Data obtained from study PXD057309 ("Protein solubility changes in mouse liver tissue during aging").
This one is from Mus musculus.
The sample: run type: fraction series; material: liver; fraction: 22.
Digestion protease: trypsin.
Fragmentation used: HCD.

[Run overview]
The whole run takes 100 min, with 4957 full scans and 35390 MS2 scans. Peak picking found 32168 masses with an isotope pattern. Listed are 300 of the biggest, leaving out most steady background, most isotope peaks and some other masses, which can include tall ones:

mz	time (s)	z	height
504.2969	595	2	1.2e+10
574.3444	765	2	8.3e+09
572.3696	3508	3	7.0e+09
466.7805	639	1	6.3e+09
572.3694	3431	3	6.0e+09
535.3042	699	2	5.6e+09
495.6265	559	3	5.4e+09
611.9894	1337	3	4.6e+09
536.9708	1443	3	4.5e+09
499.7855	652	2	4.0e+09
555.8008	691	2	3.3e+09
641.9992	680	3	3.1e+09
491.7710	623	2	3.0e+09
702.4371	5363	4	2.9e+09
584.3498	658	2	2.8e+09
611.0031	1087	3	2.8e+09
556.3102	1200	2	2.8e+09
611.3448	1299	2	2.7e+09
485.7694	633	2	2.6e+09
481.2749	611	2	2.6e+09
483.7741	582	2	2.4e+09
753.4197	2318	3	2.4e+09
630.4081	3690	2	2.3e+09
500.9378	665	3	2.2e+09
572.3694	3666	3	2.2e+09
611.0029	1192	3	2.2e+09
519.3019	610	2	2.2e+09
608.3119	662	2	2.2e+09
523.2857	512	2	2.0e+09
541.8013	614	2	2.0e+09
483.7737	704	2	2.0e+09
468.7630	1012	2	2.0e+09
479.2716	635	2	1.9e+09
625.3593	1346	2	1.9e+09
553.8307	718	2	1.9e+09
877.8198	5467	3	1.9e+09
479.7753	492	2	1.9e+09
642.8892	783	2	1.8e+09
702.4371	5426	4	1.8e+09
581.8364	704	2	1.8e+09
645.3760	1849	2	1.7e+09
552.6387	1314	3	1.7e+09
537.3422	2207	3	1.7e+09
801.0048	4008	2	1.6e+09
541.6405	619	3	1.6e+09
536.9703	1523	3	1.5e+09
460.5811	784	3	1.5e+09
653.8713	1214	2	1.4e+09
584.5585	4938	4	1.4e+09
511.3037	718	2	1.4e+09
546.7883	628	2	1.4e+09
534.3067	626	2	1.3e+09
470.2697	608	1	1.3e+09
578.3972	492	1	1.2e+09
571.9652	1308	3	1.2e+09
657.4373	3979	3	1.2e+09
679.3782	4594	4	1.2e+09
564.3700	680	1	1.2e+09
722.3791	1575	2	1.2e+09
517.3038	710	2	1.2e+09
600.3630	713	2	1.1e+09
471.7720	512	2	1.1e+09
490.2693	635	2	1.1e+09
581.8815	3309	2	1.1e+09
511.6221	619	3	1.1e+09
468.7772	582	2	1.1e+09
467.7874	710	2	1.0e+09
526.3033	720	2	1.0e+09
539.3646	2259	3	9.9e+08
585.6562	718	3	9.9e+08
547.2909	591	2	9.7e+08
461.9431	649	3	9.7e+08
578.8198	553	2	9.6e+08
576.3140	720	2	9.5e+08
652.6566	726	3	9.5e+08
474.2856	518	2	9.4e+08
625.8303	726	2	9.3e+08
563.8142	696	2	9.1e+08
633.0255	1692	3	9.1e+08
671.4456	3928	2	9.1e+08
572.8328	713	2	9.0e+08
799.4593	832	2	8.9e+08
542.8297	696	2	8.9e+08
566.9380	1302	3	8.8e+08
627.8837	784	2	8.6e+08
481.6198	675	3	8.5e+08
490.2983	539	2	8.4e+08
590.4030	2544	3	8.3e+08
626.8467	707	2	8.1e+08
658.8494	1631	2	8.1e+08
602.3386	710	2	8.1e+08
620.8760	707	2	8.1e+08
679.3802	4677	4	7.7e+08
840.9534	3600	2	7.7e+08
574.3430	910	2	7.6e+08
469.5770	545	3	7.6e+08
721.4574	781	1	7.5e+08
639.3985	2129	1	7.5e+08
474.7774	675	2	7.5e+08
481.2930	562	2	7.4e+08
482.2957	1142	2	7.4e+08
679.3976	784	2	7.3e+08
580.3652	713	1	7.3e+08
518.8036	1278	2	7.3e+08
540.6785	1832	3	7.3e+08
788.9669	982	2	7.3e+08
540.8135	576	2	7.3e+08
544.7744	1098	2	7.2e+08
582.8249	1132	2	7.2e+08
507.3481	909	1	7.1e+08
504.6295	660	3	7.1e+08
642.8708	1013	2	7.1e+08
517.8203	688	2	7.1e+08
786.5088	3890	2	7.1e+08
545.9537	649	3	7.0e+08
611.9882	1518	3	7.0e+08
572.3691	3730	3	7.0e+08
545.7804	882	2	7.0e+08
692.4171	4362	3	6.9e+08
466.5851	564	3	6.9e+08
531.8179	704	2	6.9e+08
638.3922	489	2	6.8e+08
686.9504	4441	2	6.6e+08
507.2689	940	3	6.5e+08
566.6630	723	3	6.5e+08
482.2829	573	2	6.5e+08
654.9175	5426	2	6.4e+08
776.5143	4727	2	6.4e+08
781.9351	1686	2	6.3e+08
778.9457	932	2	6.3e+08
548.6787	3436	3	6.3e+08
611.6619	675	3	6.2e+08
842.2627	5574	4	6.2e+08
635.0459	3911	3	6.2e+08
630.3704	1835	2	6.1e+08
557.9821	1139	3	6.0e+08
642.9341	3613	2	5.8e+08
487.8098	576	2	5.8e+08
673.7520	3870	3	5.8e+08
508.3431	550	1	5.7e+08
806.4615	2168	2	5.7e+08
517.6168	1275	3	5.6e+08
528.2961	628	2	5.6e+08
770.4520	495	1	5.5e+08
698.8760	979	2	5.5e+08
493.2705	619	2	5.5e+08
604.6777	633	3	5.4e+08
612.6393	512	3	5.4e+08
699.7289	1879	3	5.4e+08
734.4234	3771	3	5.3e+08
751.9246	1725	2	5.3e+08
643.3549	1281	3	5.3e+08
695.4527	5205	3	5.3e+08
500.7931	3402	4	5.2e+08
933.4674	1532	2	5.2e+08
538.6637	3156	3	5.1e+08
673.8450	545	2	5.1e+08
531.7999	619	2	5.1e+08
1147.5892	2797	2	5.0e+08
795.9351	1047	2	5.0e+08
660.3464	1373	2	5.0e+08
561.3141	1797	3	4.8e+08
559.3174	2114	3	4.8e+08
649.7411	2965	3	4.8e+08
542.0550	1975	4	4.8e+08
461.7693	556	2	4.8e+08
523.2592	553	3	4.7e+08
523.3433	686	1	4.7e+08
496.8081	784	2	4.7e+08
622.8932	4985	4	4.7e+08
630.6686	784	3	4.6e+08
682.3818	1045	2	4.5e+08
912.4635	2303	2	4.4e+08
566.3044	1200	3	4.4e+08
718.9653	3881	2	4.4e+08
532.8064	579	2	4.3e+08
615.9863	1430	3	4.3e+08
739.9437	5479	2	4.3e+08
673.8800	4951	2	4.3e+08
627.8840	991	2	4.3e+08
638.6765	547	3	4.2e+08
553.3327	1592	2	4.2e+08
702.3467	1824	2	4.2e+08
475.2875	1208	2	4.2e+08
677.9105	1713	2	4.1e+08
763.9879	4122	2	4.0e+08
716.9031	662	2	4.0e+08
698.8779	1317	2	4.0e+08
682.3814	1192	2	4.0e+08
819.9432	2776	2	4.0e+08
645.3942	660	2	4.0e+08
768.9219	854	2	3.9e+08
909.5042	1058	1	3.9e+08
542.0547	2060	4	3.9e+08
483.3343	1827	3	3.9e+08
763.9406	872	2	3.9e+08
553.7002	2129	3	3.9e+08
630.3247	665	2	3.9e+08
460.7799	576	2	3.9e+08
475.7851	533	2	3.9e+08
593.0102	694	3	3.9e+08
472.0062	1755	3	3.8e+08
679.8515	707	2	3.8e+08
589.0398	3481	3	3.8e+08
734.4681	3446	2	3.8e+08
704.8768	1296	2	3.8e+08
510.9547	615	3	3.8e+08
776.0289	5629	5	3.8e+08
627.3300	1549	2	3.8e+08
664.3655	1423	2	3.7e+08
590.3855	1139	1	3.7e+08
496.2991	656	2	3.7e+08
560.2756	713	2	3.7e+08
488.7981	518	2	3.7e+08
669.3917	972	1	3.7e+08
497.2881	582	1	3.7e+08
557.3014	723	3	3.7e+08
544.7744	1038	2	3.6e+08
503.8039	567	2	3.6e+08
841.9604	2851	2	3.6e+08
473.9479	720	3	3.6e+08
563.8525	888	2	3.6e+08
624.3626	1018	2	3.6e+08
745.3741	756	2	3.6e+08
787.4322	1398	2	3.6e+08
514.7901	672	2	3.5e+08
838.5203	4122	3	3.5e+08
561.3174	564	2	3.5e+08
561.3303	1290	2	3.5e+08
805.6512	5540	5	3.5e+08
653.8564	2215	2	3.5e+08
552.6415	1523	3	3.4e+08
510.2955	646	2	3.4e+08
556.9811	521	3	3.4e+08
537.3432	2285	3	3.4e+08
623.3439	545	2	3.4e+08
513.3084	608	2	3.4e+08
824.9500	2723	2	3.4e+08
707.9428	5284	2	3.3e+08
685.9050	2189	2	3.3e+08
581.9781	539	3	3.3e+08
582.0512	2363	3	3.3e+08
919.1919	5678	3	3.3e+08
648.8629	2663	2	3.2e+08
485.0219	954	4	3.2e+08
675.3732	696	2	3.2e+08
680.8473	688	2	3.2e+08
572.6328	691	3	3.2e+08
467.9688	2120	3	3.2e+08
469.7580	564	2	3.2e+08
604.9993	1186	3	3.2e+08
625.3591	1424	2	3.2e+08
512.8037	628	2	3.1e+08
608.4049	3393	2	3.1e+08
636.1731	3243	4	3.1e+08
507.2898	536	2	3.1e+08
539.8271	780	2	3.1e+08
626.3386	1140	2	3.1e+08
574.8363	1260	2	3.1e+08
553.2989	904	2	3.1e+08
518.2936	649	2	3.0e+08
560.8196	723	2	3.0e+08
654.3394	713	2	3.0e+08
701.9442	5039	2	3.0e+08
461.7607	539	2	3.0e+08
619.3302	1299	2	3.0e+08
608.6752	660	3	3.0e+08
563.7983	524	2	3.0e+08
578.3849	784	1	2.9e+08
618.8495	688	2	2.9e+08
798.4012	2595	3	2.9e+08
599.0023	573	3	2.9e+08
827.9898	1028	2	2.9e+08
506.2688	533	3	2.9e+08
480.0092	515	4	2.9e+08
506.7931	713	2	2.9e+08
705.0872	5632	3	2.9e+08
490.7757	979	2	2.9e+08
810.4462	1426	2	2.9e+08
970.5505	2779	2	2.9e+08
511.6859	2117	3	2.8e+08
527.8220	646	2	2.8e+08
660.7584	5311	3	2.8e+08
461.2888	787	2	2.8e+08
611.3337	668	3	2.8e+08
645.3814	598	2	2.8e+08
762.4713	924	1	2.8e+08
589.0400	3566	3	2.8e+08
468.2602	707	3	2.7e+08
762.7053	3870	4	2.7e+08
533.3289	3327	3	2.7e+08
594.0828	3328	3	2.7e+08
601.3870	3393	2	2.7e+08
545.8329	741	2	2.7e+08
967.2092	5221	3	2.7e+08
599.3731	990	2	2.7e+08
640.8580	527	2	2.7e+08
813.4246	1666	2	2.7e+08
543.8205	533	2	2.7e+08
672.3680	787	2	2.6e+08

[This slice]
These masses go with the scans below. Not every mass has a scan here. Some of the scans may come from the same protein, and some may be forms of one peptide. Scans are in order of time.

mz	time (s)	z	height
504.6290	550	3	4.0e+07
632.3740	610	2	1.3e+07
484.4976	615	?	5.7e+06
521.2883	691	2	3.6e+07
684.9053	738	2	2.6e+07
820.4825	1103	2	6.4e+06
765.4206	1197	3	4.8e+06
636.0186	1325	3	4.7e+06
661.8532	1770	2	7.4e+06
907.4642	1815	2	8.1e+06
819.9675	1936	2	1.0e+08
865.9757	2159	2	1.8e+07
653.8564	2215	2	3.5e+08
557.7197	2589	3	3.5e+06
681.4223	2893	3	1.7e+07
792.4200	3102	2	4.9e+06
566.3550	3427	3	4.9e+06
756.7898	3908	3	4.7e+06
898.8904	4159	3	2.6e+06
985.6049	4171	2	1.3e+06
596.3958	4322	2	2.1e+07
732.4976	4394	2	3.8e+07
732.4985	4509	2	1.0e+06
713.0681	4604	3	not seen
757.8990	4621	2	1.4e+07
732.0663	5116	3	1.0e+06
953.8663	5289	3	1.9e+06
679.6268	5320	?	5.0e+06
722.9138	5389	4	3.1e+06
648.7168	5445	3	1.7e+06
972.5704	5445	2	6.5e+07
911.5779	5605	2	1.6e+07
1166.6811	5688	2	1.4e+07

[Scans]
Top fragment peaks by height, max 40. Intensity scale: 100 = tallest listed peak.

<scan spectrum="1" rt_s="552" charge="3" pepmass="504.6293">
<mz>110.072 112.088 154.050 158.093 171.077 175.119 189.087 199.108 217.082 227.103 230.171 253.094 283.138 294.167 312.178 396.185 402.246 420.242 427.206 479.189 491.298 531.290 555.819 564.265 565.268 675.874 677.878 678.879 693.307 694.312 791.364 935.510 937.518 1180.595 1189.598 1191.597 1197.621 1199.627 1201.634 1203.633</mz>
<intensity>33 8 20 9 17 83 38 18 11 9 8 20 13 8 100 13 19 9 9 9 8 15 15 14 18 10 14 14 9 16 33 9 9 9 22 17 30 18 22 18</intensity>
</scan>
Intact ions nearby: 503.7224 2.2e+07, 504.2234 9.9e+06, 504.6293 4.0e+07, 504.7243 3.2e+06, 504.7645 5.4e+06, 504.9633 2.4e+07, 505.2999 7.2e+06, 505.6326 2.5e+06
Rank 1: (tmtpro)-DK(tmtpro)EEVQR
Estimated probability: 98%
Protein: Nuclear factor NF-kappa-B p105 subunit (Nfkb1, P25799) (or a close relative)
Matched peaks: 175.119 y1 | 402.246 y3 | 531.290 y4 | 420.242 b1 | 491.298 b3(2+) | 555.819 b4(2+) | 158.093 y1-17 | 112.088 R-17 immonium

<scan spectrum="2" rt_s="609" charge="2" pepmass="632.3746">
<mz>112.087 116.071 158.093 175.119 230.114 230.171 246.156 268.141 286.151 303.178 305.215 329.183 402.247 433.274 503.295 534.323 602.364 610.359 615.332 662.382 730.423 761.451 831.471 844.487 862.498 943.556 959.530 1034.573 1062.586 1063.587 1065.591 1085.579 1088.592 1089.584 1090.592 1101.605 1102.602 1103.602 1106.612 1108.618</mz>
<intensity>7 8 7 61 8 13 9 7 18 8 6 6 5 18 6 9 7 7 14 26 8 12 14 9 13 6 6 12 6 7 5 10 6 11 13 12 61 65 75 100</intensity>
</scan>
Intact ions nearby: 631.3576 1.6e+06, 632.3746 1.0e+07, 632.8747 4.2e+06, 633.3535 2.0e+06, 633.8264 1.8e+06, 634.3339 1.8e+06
Rank 1: (tmtpro)-QTQVTVQR
Estimated probability: 99%
Protein: UV radiation resistance-associated protein (Uvrag, Q8K245)
Matched peaks: 175.119 y1 | 303.178 y2 | 402.247 y3 | 503.295 y4 | 602.364 y5 | 730.423 y6 | 831.471 y7 | 433.274 b1 | 534.323 b2 | 662.382 b3 | 761.451 b4 | 862.498 b5 | 158.093 y1-17 | 286.151 y2-17 | 844.487 b5-18 | 943.556 b6-18 | 329.183 internal TQV | 112.087 R-17 immonium | 305.215 whole tag

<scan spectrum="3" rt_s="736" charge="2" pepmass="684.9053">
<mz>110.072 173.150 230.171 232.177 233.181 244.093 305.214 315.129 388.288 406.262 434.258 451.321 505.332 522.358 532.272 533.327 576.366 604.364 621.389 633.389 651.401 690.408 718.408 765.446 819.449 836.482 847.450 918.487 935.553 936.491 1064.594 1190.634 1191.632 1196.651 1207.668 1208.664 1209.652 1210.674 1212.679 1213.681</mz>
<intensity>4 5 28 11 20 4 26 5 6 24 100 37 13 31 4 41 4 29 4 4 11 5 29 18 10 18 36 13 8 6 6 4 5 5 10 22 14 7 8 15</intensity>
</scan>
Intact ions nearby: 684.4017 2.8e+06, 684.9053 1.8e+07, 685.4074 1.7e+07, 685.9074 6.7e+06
Rank 1: (tmtpro)-EVANEAK(tmtpro)
Estimated probability: 99%
Protein: Polymeric immunoglobulin receptor (Pigr, O70570)
Matched peaks: 451.321 y1 | 522.358 y2 | 651.401 y3 | 765.446 y4 | 836.482 y5 | 935.553 y6 | 434.258 b1 | 533.327 b2 | 604.364 b3 | 718.408 b4 | 847.450 b5 | 918.487 b6 | 633.389 y3-18 | 819.449 y5-17 | 406.262 a1 | 505.332 a2 | 576.366 a3 | 690.408 a4 | 244.093 internal NE | 315.129 internal ANE | 305.214 whole tag

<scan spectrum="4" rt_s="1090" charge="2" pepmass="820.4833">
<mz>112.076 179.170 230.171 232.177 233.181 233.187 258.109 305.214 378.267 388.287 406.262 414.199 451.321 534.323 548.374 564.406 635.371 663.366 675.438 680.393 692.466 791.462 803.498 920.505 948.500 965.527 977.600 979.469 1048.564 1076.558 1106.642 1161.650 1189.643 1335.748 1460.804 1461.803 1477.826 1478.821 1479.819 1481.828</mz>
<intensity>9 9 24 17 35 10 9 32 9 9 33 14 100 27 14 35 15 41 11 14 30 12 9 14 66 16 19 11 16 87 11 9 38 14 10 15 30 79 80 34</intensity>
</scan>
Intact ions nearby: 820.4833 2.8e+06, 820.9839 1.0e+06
Rank 1: (tmtpro)-TQEREQIK(tmtpro)
Estimated probability: 90%
Protein: Keratin, type II cytoskeletal 1b (Krt77, Q6IFZ6) (or a close relative), a common contaminant
Matched peaks: 451.321 y1 | 564.406 y2 | 692.466 y3 | 977.600 y5 | 1106.642 y6 | 406.262 b1 | 534.323 b2 | 663.366 b3 | 948.500 b5 | 1076.558 b6 | 1189.643 b7 | 675.438 y3-17 | 803.498 y4-18 | 378.267 a1 | 635.371 a3 | 1048.564 a6 | 1161.650 a7 | 258.109 internal QE | 305.214 whole tag

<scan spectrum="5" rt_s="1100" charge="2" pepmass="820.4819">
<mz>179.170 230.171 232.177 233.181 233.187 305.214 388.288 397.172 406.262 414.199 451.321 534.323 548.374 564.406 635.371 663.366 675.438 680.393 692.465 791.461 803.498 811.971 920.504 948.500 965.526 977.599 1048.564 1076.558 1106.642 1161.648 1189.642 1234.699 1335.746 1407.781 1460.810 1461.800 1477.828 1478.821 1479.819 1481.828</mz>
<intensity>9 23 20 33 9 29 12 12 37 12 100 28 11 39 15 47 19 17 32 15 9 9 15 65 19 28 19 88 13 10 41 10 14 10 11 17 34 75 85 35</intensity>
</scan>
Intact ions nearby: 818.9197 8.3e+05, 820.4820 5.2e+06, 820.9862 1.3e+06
Same precursor as scan 4 and at about the same time. Shared peaks include scan 4's b5, b6, b7, y1, y2, y3, y5 and y6.
Rank 1: (tmtpro)-TQEREQIK(tmtpro)
Estimated probability: 90%
Protein: Keratin, type II cytoskeletal 1b (Krt77, Q6IFZ6) (or a close relative), a common contaminant
Matched peaks: 451.321 y1 | 564.406 y2 | 692.465 y3 | 977.599 y5 | 1106.642 y6 | 1234.699 y7 | 406.262 b1 | 534.323 b2 | 663.366 b3 | 948.500 b5 | 1076.558 b6 | 1189.642 b7 | 675.438 y3-17 | 803.498 y4-18 | 635.371 a3 | 920.504 a5 | 1048.564 a6 | 1161.648 a7 | 811.971 precursor-17(2+) | 305.214 whole tag

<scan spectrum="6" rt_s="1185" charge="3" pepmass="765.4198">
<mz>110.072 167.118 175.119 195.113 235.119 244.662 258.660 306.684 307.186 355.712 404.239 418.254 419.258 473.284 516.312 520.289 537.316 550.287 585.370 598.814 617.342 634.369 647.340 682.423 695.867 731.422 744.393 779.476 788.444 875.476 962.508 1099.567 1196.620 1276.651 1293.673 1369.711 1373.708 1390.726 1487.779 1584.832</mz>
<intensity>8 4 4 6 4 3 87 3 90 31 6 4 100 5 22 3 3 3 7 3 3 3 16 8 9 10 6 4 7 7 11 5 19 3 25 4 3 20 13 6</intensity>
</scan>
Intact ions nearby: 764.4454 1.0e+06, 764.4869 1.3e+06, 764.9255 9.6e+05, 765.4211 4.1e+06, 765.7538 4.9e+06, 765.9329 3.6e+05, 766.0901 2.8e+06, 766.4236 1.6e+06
Rank 1: (tmtpro)-GGPPPPPPPPHSSGPPPPPAR
Estimated probability: 99%
Protein: Actin nucleation-promoting factor WASL (Wasl, Q91YD9)
Matched peaks: 175.119 y1 | 537.316 y5 | 634.369 y6 | 731.422 y7 | 788.444 y8 | 875.476 y9 | 962.508 y10 | 1099.567 y11 | 550.287 y11(2+) | 1196.620 y12 | 598.814 y12(2+) | 1293.673 y13 | 647.340 y13(2+) | 1390.726 y14 | 695.867 y14(2+) | 1487.779 y15 | 744.393 y15(2+) | 1584.832 y16 | 419.258 b2 | 516.312 b3 | 520.289 y5-17 | 617.342 y6-17 | 1276.651 y13-17 | 1373.708 y14-17 | 167.118 internal PP-28 | 195.113 internal PP | 235.119 internal PH | 110.072 H immonium

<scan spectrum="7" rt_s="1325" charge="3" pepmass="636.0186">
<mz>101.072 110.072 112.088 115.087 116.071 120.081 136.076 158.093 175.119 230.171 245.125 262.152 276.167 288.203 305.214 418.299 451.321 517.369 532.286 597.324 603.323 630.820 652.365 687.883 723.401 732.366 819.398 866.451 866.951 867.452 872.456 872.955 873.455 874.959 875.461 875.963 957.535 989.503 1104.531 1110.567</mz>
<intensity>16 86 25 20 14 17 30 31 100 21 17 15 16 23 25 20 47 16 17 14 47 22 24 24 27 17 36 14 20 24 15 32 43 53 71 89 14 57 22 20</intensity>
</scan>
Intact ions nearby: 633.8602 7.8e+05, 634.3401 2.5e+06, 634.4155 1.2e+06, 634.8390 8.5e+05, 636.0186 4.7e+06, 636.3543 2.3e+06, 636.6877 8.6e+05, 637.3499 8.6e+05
Rank 1: (tmtpro)-IVERDGLSEAAAQSR
Estimated probability: 99%
Protein: Bifunctional coenzyme A synthase (Coasy, Q9DBL7)
Matched peaks: 175.119 y1 | 262.152 y2 | 532.286 y5 | 603.323 y6 | 732.366 y7 | 819.398 y8 | 989.503 y10 | 1104.531 y11 | 630.820 y12(2+) | 418.299 b1 | 517.369 b2 | 652.365 b9(2+) | 687.883 b10(2+) | 723.401 b11(2+) | 158.093 y1-17 | 245.125 y2-17 | 957.535 b6-17 | 101.072 Q immonium | 112.088 R-17 immonium | 305.214 whole tag

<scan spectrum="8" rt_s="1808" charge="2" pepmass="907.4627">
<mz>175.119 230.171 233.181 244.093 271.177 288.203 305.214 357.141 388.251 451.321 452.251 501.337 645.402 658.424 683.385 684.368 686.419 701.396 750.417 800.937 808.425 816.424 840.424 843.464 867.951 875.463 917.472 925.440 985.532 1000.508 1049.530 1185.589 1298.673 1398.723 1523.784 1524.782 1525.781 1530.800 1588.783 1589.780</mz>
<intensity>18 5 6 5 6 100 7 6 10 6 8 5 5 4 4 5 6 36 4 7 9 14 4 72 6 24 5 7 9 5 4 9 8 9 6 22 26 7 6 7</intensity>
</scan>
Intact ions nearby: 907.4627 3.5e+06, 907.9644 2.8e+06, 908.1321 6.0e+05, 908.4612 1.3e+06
Rank 1: (tmtpro)-M(ox)LGQM(ox)TDQVADLR
Estimated probability: 99%
Protein: Vinculin (Vcl, Q64727)
Matched peaks: 175.119 y1 | 288.203 y2 | 701.396 y6 | 816.424 y7 | 917.472 y8 | 452.251 b1 | 750.417 b4 | 271.177 y2-17 | 683.385 y6-18 | 684.368 y6-17 | 1000.508 y9-64 | 1185.589 y11-64 | 1298.673 y12-64 | 501.337 b2-64 | 686.419 b4-64 | 1049.530 b7-64 | 875.463 precursor-64(2+) | 305.214 whole tag

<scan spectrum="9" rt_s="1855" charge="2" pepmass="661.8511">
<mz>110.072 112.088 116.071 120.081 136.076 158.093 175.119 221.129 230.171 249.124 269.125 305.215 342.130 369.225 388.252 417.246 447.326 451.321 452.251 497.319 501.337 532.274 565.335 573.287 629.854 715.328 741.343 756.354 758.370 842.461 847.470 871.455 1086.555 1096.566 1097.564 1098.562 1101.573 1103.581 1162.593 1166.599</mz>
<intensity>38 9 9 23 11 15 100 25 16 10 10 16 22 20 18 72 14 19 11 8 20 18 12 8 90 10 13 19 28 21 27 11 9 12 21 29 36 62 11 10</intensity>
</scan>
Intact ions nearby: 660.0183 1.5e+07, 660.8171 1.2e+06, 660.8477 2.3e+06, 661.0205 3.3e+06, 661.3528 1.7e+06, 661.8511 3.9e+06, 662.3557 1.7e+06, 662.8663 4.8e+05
Rank 1: (tmtpro)-M(ox)IPEDLER
Estimated probability: 99%
Protein: Cysteine sulfinic acid decarboxylase (Csad, Q9DBE0)
Matched peaks: 175.119 y1 | 417.246 y3 | 532.274 y4 | 758.370 y6 | 871.455 y7 | 452.251 b1 | 565.335 b2 | 158.093 y1-17 | 741.343 y6-17 | 501.337 b2-64 | 842.461 b5-64 | 629.854 precursor-64(2+) | 342.130 internal PED | 112.088 R-17 immonium | 305.215 whole tag

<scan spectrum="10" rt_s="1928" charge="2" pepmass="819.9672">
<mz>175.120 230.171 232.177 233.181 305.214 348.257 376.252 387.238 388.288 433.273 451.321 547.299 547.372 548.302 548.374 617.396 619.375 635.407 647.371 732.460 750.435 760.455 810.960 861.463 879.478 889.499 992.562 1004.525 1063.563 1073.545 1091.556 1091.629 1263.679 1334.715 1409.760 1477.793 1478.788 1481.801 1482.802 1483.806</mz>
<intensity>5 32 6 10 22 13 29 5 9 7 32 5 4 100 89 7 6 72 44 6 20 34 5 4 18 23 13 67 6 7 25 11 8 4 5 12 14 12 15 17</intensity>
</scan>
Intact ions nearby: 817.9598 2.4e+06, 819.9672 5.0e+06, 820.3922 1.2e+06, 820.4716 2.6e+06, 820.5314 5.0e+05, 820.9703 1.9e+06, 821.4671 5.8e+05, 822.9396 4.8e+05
Rank 1: (tmtpro)-AGDVLEDSPK(tmtpro)
Estimated probability: 99%
Protein: Hepatoma-derived growth factor (Hdgf, P51859)
Matched peaks: 451.321 y1 | 548.374 y2 | 635.407 y3 | 750.435 y4 | 879.478 y5 | 992.562 y6 | 1091.629 y7 | 1263.679 y9 | 376.252 b1 | 433.273 b2 | 548.302 b3 | 647.371 b4 | 760.455 b5 | 889.499 b6 | 1004.525 b7 | 1091.556 b8 | 617.396 y3-18 | 861.463 y5-18 | 1073.545 b8-18 | 348.257 a1 | 619.375 a4 | 732.460 a5 | 1063.563 a8 | 810.960 precursor-18(2+) | 305.214 whole tag

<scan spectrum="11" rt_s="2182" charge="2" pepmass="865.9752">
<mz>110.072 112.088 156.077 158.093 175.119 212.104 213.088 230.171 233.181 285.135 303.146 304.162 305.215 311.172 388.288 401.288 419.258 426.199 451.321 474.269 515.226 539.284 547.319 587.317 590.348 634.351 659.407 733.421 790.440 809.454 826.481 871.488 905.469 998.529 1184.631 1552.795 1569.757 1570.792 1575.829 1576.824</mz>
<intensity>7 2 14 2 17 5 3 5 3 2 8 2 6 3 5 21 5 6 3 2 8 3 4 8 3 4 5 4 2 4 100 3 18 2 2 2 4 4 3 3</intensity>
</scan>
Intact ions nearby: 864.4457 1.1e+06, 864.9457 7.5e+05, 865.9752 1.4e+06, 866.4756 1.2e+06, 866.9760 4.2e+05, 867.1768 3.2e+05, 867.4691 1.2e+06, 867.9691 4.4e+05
Rank 1: (tmtpro)-NQSVGDPNVDLIR
Estimated probability: 99%
Protein: Lysosome membrane protein 2 (Scarb2, O35114)
Matched peaks: 175.119 y1 | 401.288 y3 | 826.481 y7 | 998.529 y9 | 1184.631 y11 | 419.258 b1 | 547.319 b2 | 634.351 b3 | 733.421 b4 | 790.440 b5 | 905.469 b6 | 158.093 y1-17 | 809.454 y7-17 | 212.104 internal PN | 213.088 internal DP | 311.172 internal PNV | 426.199 internal DPNV | 539.284 internal PNVDL | 112.088 R-17 immonium | 305.215 whole tag

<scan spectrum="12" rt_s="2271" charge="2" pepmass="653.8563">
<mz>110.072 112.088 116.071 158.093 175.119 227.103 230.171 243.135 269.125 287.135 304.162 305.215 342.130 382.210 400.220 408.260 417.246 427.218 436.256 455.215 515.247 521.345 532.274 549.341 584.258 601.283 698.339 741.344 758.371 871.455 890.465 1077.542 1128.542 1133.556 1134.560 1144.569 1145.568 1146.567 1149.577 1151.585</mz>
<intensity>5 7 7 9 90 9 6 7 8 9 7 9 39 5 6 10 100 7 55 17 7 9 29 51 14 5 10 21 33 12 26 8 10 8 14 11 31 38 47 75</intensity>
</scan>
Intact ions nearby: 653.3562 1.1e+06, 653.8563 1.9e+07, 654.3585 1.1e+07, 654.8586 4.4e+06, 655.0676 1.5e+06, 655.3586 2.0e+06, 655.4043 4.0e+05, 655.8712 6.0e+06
Against scan 9, this peptide measures about 15.99 Da lighter. Shared peaks include scan 9's y1, y3, y4, y6 and y7. Shifted by that mass: that scan's b1 to 436.256, b2 to 549.341.
Rank 1: (tmtpro)-MIPEDLER
Estimated probability: 99%
Protein: Cysteine sulfinic acid decarboxylase (Csad, Q9DBE0)
Matched peaks: 175.119 y1 | 304.162 y2 | 417.246 y3 | 532.274 y4 | 758.371 y6 | 871.455 y7 | 436.256 b1 | 549.341 b2 | 890.465 b5 | 158.093 y1-17 | 287.135 y2-17 | 400.220 y3-17 | 515.247 y4-17 | 741.344 y6-17 | 408.260 a1 | 521.345 a2 | 227.103 internal PE | 243.135 internal LE | 342.130 internal PED | 455.215 internal IPED | 584.258 internal PEDLE | 112.088 R-17 immonium | 305.215 whole tag

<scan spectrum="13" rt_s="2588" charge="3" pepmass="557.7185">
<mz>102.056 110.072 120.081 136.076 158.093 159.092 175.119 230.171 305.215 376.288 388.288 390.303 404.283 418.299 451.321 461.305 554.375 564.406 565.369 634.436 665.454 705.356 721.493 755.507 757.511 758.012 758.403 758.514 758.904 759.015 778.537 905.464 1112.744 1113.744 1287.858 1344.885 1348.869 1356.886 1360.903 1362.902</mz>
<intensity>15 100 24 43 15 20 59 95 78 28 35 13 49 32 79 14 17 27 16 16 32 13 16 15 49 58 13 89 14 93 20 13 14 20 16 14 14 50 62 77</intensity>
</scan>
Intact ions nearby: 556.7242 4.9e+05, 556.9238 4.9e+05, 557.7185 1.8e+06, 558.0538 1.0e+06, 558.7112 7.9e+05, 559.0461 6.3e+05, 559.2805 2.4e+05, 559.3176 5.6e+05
Rank 1: (tmtpro)-VGK(tmtpro)LTLK(tmtpro)
Estimated probability: 90%
Alternatives: (tmtpro)-VGIK(tmtpro)TIK(tmtpro), 10%
Protein: RuvB-like 2 (Ruvbl2, Q9WTM5)
Matched peaks, assuming the first: 451.321 y1 | 564.406 y2 | 665.454 y3 | 778.537 y4 | 634.436 y6(2+) | 404.283 b1 | 461.305 b2 | 554.375 b5(2+) | 376.288 a1 | 305.215 whole tag

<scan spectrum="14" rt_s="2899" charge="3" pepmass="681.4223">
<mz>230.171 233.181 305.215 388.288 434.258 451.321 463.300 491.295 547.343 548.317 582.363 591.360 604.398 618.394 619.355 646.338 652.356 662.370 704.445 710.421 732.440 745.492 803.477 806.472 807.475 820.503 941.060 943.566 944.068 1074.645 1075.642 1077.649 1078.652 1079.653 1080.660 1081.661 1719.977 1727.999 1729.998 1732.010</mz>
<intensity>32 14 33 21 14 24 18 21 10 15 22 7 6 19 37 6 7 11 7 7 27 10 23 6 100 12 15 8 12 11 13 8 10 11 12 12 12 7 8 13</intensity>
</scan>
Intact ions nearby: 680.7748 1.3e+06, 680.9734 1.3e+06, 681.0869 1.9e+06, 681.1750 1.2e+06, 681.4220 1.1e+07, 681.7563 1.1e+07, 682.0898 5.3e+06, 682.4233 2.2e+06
Rank 1: (tmtpro)-WGAIAK(tmtpro)PQMK(tmtpro)
Estimated probability: 99%
Protein: Androgen-dependent TFPI-regulating protein (Adtrp, Q8C138)
Matched peaks: 451.321 y1 | 582.363 y2 | 710.421 y3 | 807.475 y4 | 491.295 b1 | 548.317 b2 | 619.355 b3 | 732.440 b4 | 803.477 b5 | 618.394 b6(2+) | 463.300 a1 | 591.360 a3 | 704.445 a4 | 305.215 whole tag

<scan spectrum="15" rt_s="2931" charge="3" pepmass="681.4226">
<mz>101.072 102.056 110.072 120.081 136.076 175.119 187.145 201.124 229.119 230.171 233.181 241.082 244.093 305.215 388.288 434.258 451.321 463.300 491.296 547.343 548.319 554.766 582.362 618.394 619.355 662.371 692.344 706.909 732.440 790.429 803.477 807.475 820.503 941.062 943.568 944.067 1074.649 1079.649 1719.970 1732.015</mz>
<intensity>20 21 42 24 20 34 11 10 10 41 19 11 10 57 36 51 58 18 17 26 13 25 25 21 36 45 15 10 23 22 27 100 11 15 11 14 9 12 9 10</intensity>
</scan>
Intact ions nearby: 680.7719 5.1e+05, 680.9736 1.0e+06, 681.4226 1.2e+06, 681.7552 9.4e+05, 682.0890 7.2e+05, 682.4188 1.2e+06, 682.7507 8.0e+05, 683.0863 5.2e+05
The same precursor as scan 14. The peaks in common include that scan's b2, b3, b4, b5, b6(2+), y1, y2 and y4.
Rank 1: (tmtpro)-WGAIAK(tmtpro)PQMK(tmtpro)
Estimated probability: 99%
Protein: Androgen-dependent TFPI-regulating protein (Adtrp, Q8C138)
Matched peaks: 451.321 y1 | 582.362 y2 | 807.475 y4 | 491.296 b1 | 548.319 b2 | 619.355 b3 | 732.440 b4 | 803.477 b5 | 618.394 b6(2+) | 463.300 a1 | 101.072 Q immonium | 305.215 whole tag

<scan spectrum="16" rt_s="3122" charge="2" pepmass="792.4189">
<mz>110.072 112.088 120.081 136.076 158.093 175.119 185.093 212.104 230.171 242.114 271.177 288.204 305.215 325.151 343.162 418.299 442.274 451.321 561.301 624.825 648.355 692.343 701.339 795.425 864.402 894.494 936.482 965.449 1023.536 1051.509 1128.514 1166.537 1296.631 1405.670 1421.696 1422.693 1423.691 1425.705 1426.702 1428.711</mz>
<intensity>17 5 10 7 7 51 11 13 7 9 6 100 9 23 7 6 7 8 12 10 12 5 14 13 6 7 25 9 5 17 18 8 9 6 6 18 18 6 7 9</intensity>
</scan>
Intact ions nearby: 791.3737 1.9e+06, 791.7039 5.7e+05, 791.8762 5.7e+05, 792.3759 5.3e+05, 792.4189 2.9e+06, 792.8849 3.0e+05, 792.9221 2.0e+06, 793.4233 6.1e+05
Rank 1: (tmtpro)-LDDFVETGDIR
Estimated probability: 99%
Protein: Lysosome membrane protein 2 (Scarb2, O35114)
Matched peaks: 175.119 y1 | 288.204 y2 | 561.301 y5 | 936.482 y8 | 1051.509 y9 | 1166.537 y10 | 418.299 b1 | 648.355 b3 | 795.425 b4 | 894.494 b5 | 1023.536 b6 | 1296.631 b9 | 158.093 y1-17 | 271.177 y2-17 | 112.088 R-17 immonium | 120.081 F immonium | 305.215 whole tag

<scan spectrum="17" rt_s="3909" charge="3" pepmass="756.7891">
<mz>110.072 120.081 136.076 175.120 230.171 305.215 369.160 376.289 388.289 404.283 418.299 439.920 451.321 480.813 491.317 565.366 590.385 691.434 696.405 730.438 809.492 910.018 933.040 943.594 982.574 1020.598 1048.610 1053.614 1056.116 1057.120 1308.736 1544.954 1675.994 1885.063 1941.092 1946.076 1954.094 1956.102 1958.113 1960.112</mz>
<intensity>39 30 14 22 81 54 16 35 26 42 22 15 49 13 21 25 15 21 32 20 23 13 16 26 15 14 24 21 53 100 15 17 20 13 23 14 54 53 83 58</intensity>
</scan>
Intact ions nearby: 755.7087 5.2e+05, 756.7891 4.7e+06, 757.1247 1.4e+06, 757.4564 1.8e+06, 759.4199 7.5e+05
Rank 1: (tmtpro)-VSVTIRPGMTLLMNK(tmtpro)
Estimated probability: 99%
Protein: D-dopachrome decarboxylase (Ddt, O35215)
Matched peaks: 451.321 y1 | 565.366 y2 | 696.405 y3 | 809.492 y4 | 1308.736 y9 | 933.040 y14(2+) | 404.283 b1 | 491.317 b2 | 590.385 b3 | 691.434 b4 | 480.813 b6(2+) | 730.438 b11(2+) | 943.594 b6-17 | 376.289 a1 | 305.215 whole tag

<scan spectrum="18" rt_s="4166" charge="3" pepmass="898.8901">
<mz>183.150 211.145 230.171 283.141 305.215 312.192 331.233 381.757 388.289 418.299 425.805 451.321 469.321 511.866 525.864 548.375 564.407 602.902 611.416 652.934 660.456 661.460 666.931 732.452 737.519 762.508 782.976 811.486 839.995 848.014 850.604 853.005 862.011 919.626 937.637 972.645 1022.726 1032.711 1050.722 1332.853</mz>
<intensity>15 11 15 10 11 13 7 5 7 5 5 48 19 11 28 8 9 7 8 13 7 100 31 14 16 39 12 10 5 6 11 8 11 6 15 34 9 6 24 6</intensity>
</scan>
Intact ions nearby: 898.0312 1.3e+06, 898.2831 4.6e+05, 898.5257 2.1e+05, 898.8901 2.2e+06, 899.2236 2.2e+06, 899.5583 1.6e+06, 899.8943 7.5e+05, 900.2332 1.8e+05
Rank 1: (tmtpro)-K(tmtpro)ISLPGQMTGTPITPLK(tmtpro)
Estimated probability: 99%
Protein: Golgi reassembly-stacking protein 2 (Gorasp2, Q99JX3)
Matched peaks: 451.321 y1 | 564.407 y2 | 661.460 y3 | 331.233 y3(2+) | 762.508 y4 | 381.757 y4(2+) | 972.645 y6 | 737.519 b1 | 850.604 b2 | 425.805 b2(2+) | 937.637 b3 | 469.321 b3(2+) | 1050.722 b4 | 525.864 b4(2+) | 602.902 b6(2+) | 1332.853 b7 | 666.931 b7(2+) | 732.452 b8(2+) | 782.976 b9(2+) | 811.486 b10(2+) | 862.011 b11(2+) | 919.626 b3-18 | 1032.711 b4-18 | 853.005 b11-18(2+) | 1022.726 a4 | 183.150 internal LP-28 | 211.145 internal LP | 283.141 internal PGQ | 312.192 internal TPI | 305.215 whole tag

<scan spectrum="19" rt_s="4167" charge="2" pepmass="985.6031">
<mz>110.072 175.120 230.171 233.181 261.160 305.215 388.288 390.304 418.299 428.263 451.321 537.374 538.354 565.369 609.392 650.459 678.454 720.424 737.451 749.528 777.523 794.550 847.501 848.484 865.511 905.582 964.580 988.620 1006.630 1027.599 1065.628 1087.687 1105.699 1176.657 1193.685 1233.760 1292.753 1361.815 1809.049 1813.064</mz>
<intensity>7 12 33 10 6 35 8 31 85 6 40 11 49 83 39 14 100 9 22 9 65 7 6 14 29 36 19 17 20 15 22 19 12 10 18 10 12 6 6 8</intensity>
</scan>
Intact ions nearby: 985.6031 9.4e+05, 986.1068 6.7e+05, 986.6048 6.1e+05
Rank 1: (tmtpro)-LFLVQTVQQASK(tmtpro)
Estimated probability: 99%
Protein: Latexin (Lxn, P70202)
Matched peaks: 451.321 y1 | 538.354 y2 | 609.392 y3 | 737.451 y4 | 865.511 y5 | 964.580 y6 | 1065.628 y7 | 1193.685 y8 | 1292.753 y9 | 418.299 b1 | 565.369 b2 | 678.454 b3 | 777.523 b4 | 905.582 b5 | 1006.630 b6 | 1105.699 b7 | 1233.760 b8 | 1361.815 b9 | 720.424 y4-17 | 847.501 y5-18 | 848.484 y5-17 | 1176.657 y8-17 | 988.620 b6-18 | 1087.687 b7-18 | 390.304 a1 | 537.374 a2 | 650.459 a3 | 749.528 a4 | 261.160 internal FL | 305.215 whole tag

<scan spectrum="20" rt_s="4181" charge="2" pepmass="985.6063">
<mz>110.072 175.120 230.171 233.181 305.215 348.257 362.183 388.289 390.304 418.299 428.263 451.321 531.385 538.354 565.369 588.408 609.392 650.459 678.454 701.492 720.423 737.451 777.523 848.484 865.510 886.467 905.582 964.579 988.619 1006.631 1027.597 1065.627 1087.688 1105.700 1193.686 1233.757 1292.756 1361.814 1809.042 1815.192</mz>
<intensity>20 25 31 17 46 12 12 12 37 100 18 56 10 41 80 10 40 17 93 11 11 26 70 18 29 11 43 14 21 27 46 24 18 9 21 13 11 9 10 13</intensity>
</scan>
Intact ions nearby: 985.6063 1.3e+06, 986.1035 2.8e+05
The same precursor as scan 19 and at about the same time. Shared peaks include scan 19's y2, y3, y4, y5, y6, y7, y8 and y9.
Rank 1: (tmtpro)-LFLVQTVQQASK(tmtpro)
Estimated probability: 99%
Protein: Latexin (Lxn, P70202)
Matched peaks: 451.321 y1 | 538.354 y2 | 609.392 y3 | 737.451 y4 | 865.510 y5 | 964.579 y6 | 1065.627 y7 | 1193.686 y8 | 1292.756 y9 | 418.299 b1 | 565.369 b2 | 678.454 b3 | 777.523 b4 | 905.582 b5 | 1006.631 b6 | 1105.700 b7 | 1233.757 b8 | 1361.814 b9 | 720.423 y4-17 | 848.484 y5-17 | 988.619 b6-18 | 1087.688 b7-18 | 390.304 a1 | 650.459 a3 | 305.215 whole tag

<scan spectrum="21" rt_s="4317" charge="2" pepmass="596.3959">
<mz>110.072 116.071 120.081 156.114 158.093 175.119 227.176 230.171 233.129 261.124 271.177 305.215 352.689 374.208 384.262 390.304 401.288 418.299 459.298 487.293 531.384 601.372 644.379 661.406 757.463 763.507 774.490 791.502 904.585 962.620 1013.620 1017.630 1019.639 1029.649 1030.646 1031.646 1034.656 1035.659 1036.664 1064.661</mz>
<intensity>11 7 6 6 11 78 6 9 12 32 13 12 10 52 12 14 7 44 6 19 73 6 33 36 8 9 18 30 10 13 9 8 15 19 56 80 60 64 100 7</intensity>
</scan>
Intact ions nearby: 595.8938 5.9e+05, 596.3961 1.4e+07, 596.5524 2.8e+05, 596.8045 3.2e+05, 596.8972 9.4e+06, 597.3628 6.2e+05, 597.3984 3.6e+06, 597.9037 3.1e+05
Rank 1: (tmtpro)-IIPYLLR
Estimated probability: 99%
Protein: Calcium-independent phospholipase A2-gamma (Pnpla8, Q8K1N1)
Matched peaks: 175.119 y1 | 401.288 y3 | 661.406 y5 | 774.490 y6 | 418.299 b1 | 531.384 b2 | 791.502 b4 | 904.585 b5 | 158.093 y1-17 | 271.177 y2-17 | 384.262 y3-17 | 644.379 y5-17 | 757.463 y6-17 | 390.304 a1 | 763.507 a4 | 374.208 internal IPY | 487.293 internal IPYL | 305.215 whole tag

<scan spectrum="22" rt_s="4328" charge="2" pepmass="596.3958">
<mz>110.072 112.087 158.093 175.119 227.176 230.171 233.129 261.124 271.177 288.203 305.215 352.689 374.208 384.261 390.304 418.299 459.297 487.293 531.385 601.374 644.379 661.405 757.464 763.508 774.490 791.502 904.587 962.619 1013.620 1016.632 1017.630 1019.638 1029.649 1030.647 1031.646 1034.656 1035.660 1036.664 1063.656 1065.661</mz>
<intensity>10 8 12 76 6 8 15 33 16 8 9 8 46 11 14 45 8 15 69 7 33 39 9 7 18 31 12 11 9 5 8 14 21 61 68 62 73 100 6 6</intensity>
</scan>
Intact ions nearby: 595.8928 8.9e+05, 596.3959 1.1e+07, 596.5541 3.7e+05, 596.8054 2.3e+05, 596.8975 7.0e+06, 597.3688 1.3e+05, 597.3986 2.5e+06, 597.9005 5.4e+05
Same precursor as scan 21 and at about the same time. The peaks in common include that scan's b1, b2, b4, b5, y1, y5 and y6.
Rank 1: (tmtpro)-IIPYLLR
Estimated probability: 95%
Protein: Calcium-independent phospholipase A2-gamma (Pnpla8, Q8K1N1)
Matched peaks: 175.119 y1 | 288.203 y2 | 661.405 y5 | 774.490 y6 | 418.299 b1 | 531.385 b2 | 791.502 b4 | 904.587 b5 | 158.093 y1-17 | 271.177 y2-17 | 384.261 y3-17 | 644.379 y5-17 | 757.464 y6-17 | 390.304 a1 | 763.508 a4 | 374.208 internal IPY | 487.293 internal IPYL | 112.087 R-17 immonium | 305.215 whole tag

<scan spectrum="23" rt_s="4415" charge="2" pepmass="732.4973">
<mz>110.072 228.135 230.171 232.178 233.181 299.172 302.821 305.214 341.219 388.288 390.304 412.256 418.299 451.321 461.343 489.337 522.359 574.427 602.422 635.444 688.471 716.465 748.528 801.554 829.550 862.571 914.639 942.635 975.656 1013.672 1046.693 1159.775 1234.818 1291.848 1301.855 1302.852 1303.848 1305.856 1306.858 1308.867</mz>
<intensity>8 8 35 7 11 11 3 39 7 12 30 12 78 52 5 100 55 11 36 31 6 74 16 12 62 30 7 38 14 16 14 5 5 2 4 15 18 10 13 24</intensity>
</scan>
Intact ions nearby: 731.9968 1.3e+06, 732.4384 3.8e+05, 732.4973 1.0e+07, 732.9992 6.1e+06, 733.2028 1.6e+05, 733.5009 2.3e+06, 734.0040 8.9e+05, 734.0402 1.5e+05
Rank 1: (tmtpro)-LAINLLAK(tmtpro)
Estimated probability: 99%
Protein: Epidermal growth factor receptor kinase substrate 8-like protein 2 (Eps8l2, Q99K30)
Matched peaks: 451.321 y1 | 522.359 y2 | 635.444 y3 | 748.528 y4 | 862.571 y5 | 975.656 y6 | 1046.693 y7 | 418.299 b1 | 489.337 b2 | 602.422 b3 | 716.465 b4 | 829.550 b5 | 942.635 b6 | 1013.672 b7 | 390.304 a1 | 461.343 a2 | 574.427 a3 | 688.471 a4 | 801.554 a5 | 914.639 a6 | 228.135 internal IN | 299.172 internal AIN | 341.219 internal INL | 412.256 internal AINL | 305.214 whole tag

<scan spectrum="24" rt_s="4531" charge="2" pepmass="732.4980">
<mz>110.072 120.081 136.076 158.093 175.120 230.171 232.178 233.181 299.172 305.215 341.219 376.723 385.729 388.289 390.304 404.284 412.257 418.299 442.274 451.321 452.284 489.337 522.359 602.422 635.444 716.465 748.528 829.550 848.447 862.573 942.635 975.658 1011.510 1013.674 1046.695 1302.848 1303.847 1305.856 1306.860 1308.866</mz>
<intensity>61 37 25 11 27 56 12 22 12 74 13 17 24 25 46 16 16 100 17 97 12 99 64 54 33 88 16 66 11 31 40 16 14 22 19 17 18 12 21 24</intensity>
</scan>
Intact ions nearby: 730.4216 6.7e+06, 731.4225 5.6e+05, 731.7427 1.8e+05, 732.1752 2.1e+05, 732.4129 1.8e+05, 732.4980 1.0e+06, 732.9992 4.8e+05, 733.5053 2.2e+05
Same precursor as scan 23, but 2 min later. Shared peaks include scan 23's b7, y1, y2, y3, y4, y5, y6 and y7.
Rank 1: (tmtpro)-LAINLLAK(tmtpro)
Estimated probability: 99%
Protein: Epidermal growth factor receptor kinase substrate 8-like protein 2 (Eps8l2, Q99K30)
Matched peaks: 451.321 y1 | 522.359 y2 | 635.444 y3 | 748.528 y4 | 862.573 y5 | 975.658 y6 | 1046.695 y7 | 418.299 b1 | 489.337 b2 | 602.422 b3 | 716.465 b4 | 829.550 b5 | 942.635 b6 | 1013.674 b7 | 390.304 a1 | 299.172 internal AIN | 341.219 internal INL | 412.257 internal AINL | 305.215 whole tag

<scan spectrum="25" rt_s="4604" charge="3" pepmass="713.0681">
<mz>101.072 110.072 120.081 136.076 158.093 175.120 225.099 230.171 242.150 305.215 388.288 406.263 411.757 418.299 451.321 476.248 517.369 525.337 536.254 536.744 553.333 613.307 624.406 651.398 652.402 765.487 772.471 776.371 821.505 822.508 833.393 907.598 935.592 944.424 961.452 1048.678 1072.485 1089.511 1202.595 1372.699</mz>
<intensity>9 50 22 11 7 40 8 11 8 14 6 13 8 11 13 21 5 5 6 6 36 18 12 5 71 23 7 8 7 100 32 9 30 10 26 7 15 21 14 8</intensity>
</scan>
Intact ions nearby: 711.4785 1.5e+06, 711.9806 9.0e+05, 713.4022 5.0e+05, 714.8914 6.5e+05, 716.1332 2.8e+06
Rank 1: (tmtpro)-TFVLGLLQQGYHSVDR
Estimated probability: 99%
Protein: Ubiquitin carboxyl-terminal hydrolase 38 (Usp38, Q8BW70)
Matched peaks: 175.120 y1 | 476.248 y4 | 613.307 y5 | 776.371 y6 | 833.393 y7 | 961.452 y8 | 1089.511 y9 | 1202.595 y10 | 1372.699 y12 | 406.263 b1 | 553.333 b2 | 652.402 b3 | 765.487 b4 | 822.508 b5 | 935.592 b6 | 1048.678 b7 | 158.093 y1-17 | 944.424 y8-17 | 1072.485 y9-17 | 536.254 y9-18(2+) | 536.744 y9-17(2+) | 525.337 a2 | 624.406 a3 | 907.598 a6 | 225.099 internal HS | 242.150 internal LQ | 101.072 Q immonium | 110.072 H immonium | 120.081 F immonium | 136.076 Y immonium | 305.215 whole tag

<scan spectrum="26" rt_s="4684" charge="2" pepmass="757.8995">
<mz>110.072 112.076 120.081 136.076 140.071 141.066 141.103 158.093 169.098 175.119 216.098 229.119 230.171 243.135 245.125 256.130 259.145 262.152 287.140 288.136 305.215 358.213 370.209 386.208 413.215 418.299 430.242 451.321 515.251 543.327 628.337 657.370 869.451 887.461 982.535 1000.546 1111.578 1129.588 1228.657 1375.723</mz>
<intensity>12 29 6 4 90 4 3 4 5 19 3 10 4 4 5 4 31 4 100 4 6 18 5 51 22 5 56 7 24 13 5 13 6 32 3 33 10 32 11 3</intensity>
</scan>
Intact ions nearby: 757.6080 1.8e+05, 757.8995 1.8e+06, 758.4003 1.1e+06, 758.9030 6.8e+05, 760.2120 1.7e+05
Rank 1: (ac)-PFVELETNLPASR
Estimated probability: 99%
Protein: D-dopachrome decarboxylase (Ddt, O35215)
Matched peaks: 175.119 y1 | 262.152 y2 | 430.242 y4 | 543.327 y5 | 657.370 y6 | 887.461 y8 | 1000.546 y9 | 1129.588 y10 | 1228.657 y11 | 1375.723 y12 | 140.071 b1 | 287.140 b2 | 386.208 b3 | 515.251 b4 | 628.337 b5 | 158.093 y1-17 | 245.125 y2-17 | 413.215 y4-17 | 869.451 y8-18 | 982.535 y9-18 | 1111.578 y10-18 | 112.076 a1 | 259.145 a2 | 358.213 a3 | 141.103 internal PA-28 | 169.098 internal PA | 216.098 internal TN | 229.119 internal VE | 243.135 internal EL | 256.130 internal PAS | 120.081 F immonium

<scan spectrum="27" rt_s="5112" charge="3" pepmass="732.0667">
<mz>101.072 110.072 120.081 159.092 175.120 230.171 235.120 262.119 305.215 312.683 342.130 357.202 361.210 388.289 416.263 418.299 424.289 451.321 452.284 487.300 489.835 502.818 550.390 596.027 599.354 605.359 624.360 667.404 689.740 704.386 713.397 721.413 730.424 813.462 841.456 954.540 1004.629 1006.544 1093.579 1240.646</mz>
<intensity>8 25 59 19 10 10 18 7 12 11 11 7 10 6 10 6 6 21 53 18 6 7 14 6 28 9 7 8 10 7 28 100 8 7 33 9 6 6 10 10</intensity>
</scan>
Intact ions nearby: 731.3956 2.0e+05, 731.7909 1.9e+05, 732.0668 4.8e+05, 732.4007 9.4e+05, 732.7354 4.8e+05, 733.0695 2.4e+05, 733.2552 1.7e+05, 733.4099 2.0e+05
Rank 1: (tmtpro)-FFNQLFSGLDPHALAGR
Estimated probability: 99%
Protein: Cysteine sulfinic acid decarboxylase (Csad, Q9DBE0)
Matched peaks: 175.120 y1 | 416.263 y4 | 487.300 y5 | 624.360 y6 | 312.683 y6(2+) | 721.413 y7 | 361.210 y7(2+) | 1006.544 y10 | 1093.579 y11 | 1240.646 y12 | 452.284 b1 | 599.354 b2 | 713.397 b3 | 841.456 b4 | 954.540 b5 | 704.386 y7-17 | 424.289 a1 | 813.462 a4 | 235.120 internal PH | 262.119 internal FN | 101.072 Q immonium | 110.072 H immonium | 120.081 F immonium | 305.215 whole tag

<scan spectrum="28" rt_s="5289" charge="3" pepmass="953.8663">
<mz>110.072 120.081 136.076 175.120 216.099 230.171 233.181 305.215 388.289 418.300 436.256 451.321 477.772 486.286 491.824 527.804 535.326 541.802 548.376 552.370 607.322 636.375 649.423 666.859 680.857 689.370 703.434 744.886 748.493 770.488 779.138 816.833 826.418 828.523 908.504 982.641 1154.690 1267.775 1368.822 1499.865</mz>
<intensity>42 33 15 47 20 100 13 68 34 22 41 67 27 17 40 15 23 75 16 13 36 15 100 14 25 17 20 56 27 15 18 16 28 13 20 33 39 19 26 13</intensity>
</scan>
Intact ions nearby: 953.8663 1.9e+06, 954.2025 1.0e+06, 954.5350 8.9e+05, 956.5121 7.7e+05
Rank 1: (tmtpro)-IAVDHNQMFQYFITVVPTK(tmtpro)
Estimated probability: 99%
Protein: Endoplasmic reticulum-Golgi intermediate compartment protein 2 (Ergic2, Q9CR89)
Matched peaks: 451.321 y1 | 552.370 y2 | 649.423 y3 | 748.493 y4 | 418.300 b1 | 703.434 b4 | 477.772 b6(2+) | 541.802 b7(2+) | 607.322 b8(2+) | 680.857 b9(2+) | 744.886 b10(2+) | 826.418 b11(2+) | 110.072 H immonium | 120.081 F immonium | 136.076 Y immonium | 305.215 whole tag

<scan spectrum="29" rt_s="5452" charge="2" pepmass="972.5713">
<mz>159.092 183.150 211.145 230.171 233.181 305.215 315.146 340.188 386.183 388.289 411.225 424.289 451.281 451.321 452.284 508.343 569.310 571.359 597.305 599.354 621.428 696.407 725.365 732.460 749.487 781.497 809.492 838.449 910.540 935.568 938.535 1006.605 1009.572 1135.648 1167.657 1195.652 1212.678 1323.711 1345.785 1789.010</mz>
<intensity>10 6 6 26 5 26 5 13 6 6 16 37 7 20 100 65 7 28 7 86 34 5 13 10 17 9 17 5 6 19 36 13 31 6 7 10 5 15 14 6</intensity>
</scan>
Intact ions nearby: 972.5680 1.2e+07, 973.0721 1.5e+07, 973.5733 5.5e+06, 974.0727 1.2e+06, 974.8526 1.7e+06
Rank 1: (tmtpro)-FFPLEAWQIGK(tmtpro)
Estimated probability: 99%
Protein: D-dopachrome decarboxylase (Ddt, O35215)
Matched peaks: 451.321 y1 | 508.343 y2 | 621.428 y3 | 749.487 y4 | 935.568 y5 | 1006.605 y6 | 1135.648 y7 | 1345.785 y9 | 452.284 b1 | 599.354 b2 | 696.407 b3 | 809.492 b4 | 938.535 b5 | 1009.572 b6 | 1195.652 b7 | 1323.711 b8 | 732.460 y4-17 | 424.289 a1 | 571.359 a2 | 781.497 a4 | 910.540 a5 | 1167.657 a7 | 183.150 internal PL-28 | 211.145 internal PL | 315.146 internal WQ | 340.188 internal PLE | 386.183 internal AWQ | 411.225 internal PLEA | 597.305 internal PLEAW | 725.365 internal PLEAWQ | 159.092 W immonium | 305.215 whole tag

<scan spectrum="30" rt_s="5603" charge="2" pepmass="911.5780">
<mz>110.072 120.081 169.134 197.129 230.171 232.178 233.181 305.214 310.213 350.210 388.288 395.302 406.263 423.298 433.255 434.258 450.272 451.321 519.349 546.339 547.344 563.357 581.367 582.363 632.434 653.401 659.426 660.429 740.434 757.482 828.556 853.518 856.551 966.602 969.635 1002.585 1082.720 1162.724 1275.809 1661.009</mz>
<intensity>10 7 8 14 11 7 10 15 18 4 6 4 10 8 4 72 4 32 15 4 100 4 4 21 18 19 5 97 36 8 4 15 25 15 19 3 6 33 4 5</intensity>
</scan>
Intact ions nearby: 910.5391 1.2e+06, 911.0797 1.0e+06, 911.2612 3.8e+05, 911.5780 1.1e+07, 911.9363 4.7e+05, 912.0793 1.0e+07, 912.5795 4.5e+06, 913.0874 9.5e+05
Rank 1: (tmtpro)-ELLPVLISAMK(tmtpro)
Estimated probability: 99%
Protein: Vinculin (Vcl, Q64727)
Matched peaks: 451.321 y1 | 582.363 y2 | 653.401 y3 | 740.434 y4 | 853.518 y5 | 966.602 y6 | 1162.724 y8 | 1275.809 y9 | 434.258 b1 | 547.344 b2 | 660.429 b3 | 757.482 b4 | 856.551 b5 | 969.635 b6 | 1082.720 b7 | 406.263 a1 | 519.349 a2 | 632.434 a3 | 828.556 a5 | 169.134 internal PV-28 | 197.129 internal PV | 310.213 internal LPV | 423.298 internal LLPV | 581.367 internal PVLISA | 305.214 whole tag

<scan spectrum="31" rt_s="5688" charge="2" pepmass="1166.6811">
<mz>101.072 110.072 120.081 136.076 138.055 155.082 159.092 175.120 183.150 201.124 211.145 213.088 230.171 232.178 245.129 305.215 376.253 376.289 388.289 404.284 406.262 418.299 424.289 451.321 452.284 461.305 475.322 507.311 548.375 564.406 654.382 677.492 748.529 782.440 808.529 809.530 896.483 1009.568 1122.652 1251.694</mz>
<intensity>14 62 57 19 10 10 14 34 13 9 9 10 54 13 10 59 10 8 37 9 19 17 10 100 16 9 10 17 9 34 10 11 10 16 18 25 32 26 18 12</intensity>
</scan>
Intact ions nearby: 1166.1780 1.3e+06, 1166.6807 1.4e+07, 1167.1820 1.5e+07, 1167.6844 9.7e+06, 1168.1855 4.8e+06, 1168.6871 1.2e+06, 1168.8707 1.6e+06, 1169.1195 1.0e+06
Rank 1: (tmtpro)-TTFQNLIEGFEALLK(tmtpro)
Estimated probability: 99%
Protein: Tyrosine-protein kinase JAK1 (Jak1, P52332)
Matched peaks: 451.321 y1 | 564.406 y2 | 677.492 y3 | 748.529 y4 | 406.262 b1 | 507.311 b2 | 654.382 b3 | 782.440 b4 | 896.483 b5 | 1009.568 b6 | 1122.652 b7 | 1251.694 b8 | 101.072 Q immonium | 120.081 F immonium | 305.215 whole tag

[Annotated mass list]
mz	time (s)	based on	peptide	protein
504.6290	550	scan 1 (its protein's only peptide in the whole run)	(tmtpro)-DK(tmtpro)EEVQR	Nfkb1 (or a close relative) (rests on one peptide)
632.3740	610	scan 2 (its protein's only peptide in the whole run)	(tmtpro)-QTQVTVQR	Uvrag (rests on one peptide)
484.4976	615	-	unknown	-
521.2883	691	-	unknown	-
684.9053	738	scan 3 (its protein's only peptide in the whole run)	(tmtpro)-EVANEAK(tmtpro)	Pigr (rests on one peptide)
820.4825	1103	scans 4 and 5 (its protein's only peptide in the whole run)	(tmtpro)-TQEREQIK(tmtpro)	Krt77 (or a close relative), a contaminant (rests on one peptide)
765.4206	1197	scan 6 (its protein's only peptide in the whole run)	(tmtpro)-GGPPPPPPPPHSSGPPPPPAR	Wasl (rests on one peptide)
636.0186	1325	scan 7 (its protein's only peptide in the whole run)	(tmtpro)-IVERDGLSEAAAQSR	Coasy (rests on one peptide)
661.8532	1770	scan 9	(tmtpro)-M(ox)IPEDLER	Csad
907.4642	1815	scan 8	(tmtpro)-M(ox)LGQM(ox)TDQVADLR	Vcl
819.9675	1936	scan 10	(tmtpro)-AGDVLEDSPK(tmtpro)	Hdgf
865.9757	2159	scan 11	(tmtpro)-NQSVGDPNVDLIR	Scarb2
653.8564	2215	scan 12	(tmtpro)-MIPEDLER	Csad
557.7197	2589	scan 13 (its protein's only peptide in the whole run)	(tmtpro)-VGK(tmtpro)LTLK(tmtpro)	Ruvbl2 (rests on one peptide)
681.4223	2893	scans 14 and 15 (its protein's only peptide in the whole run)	(tmtpro)-WGAIAK(tmtpro)PQMK(tmtpro)	Adtrp (rests on one peptide)
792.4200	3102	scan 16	(tmtpro)-LDDFVETGDIR	Scarb2
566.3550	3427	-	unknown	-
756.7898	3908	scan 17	(tmtpro)-VSVTIRPGMTLLMNK(tmtpro)	Ddt
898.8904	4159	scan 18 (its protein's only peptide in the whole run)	(tmtpro)-K(tmtpro)ISLPGQMTGTPITPLK(tmtpro)	Gorasp2 (rests on one peptide)
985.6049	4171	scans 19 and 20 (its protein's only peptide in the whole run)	(tmtpro)-LFLVQTVQQASK(tmtpro)	Lxn (rests on one peptide)
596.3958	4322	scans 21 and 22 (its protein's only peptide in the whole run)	(tmtpro)-IIPYLLR	Pnpla8 (rests on one peptide)
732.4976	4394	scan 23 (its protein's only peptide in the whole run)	(tmtpro)-LAINLLAK(tmtpro)	Eps8l2 (rests on one peptide)
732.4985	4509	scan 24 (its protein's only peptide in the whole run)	(tmtpro)-LAINLLAK(tmtpro)	Eps8l2 (rests on one peptide)
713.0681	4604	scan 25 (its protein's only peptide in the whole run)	(tmtpro)-TFVLGLLQQGYHSVDR	Usp38 (rests on one peptide)
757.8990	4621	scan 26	(ac)-PFVELETNLPASR	Ddt
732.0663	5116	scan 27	(tmtpro)-FFNQLFSGLDPHALAGR	Csad
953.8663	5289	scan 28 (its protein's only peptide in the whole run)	(tmtpro)-IAVDHNQMFQYFITVVPTK(tmtpro)	Ergic2 (rests on one peptide)
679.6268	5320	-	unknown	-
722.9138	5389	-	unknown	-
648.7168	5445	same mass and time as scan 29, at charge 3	(tmtpro)-FFPLEAWQIGK(tmtpro)	Ddt
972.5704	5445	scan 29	(tmtpro)-FFPLEAWQIGK(tmtpro)	Ddt
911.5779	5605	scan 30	(tmtpro)-ELLPVLISAMK(tmtpro)	Vcl
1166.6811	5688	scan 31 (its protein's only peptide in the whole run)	(tmtpro)-TTFQNLIEGFEALLK(tmtpro)	Jak1 (rests on one peptide)

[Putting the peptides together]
- Scans 8 and 30: 2 peptides of Vinculin (Vcl, Q64727). These scans cover residues 200-210 and 327-339 of its 1066 residues.
- Scans 9, 12 and 27: 2 peptides of Cysteine sulfinic acid decarboxylase (Csad, Q9DBE0). These scans cover residues 89-105 and 219-226 of its 493 residues.
- Scans 11 and 16: 2 peptides of Lysosome membrane protein 2 (Scarb2, O35114). These scans cover residues 122-134 and 392-402 of its 478 residues.
- Scans 17, 26 and 29: 3 peptides of D-dopachrome decarboxylase (Ddt, O35215). These scans cover residues 2-14, 38-52 and 100-110 of its 118 residues.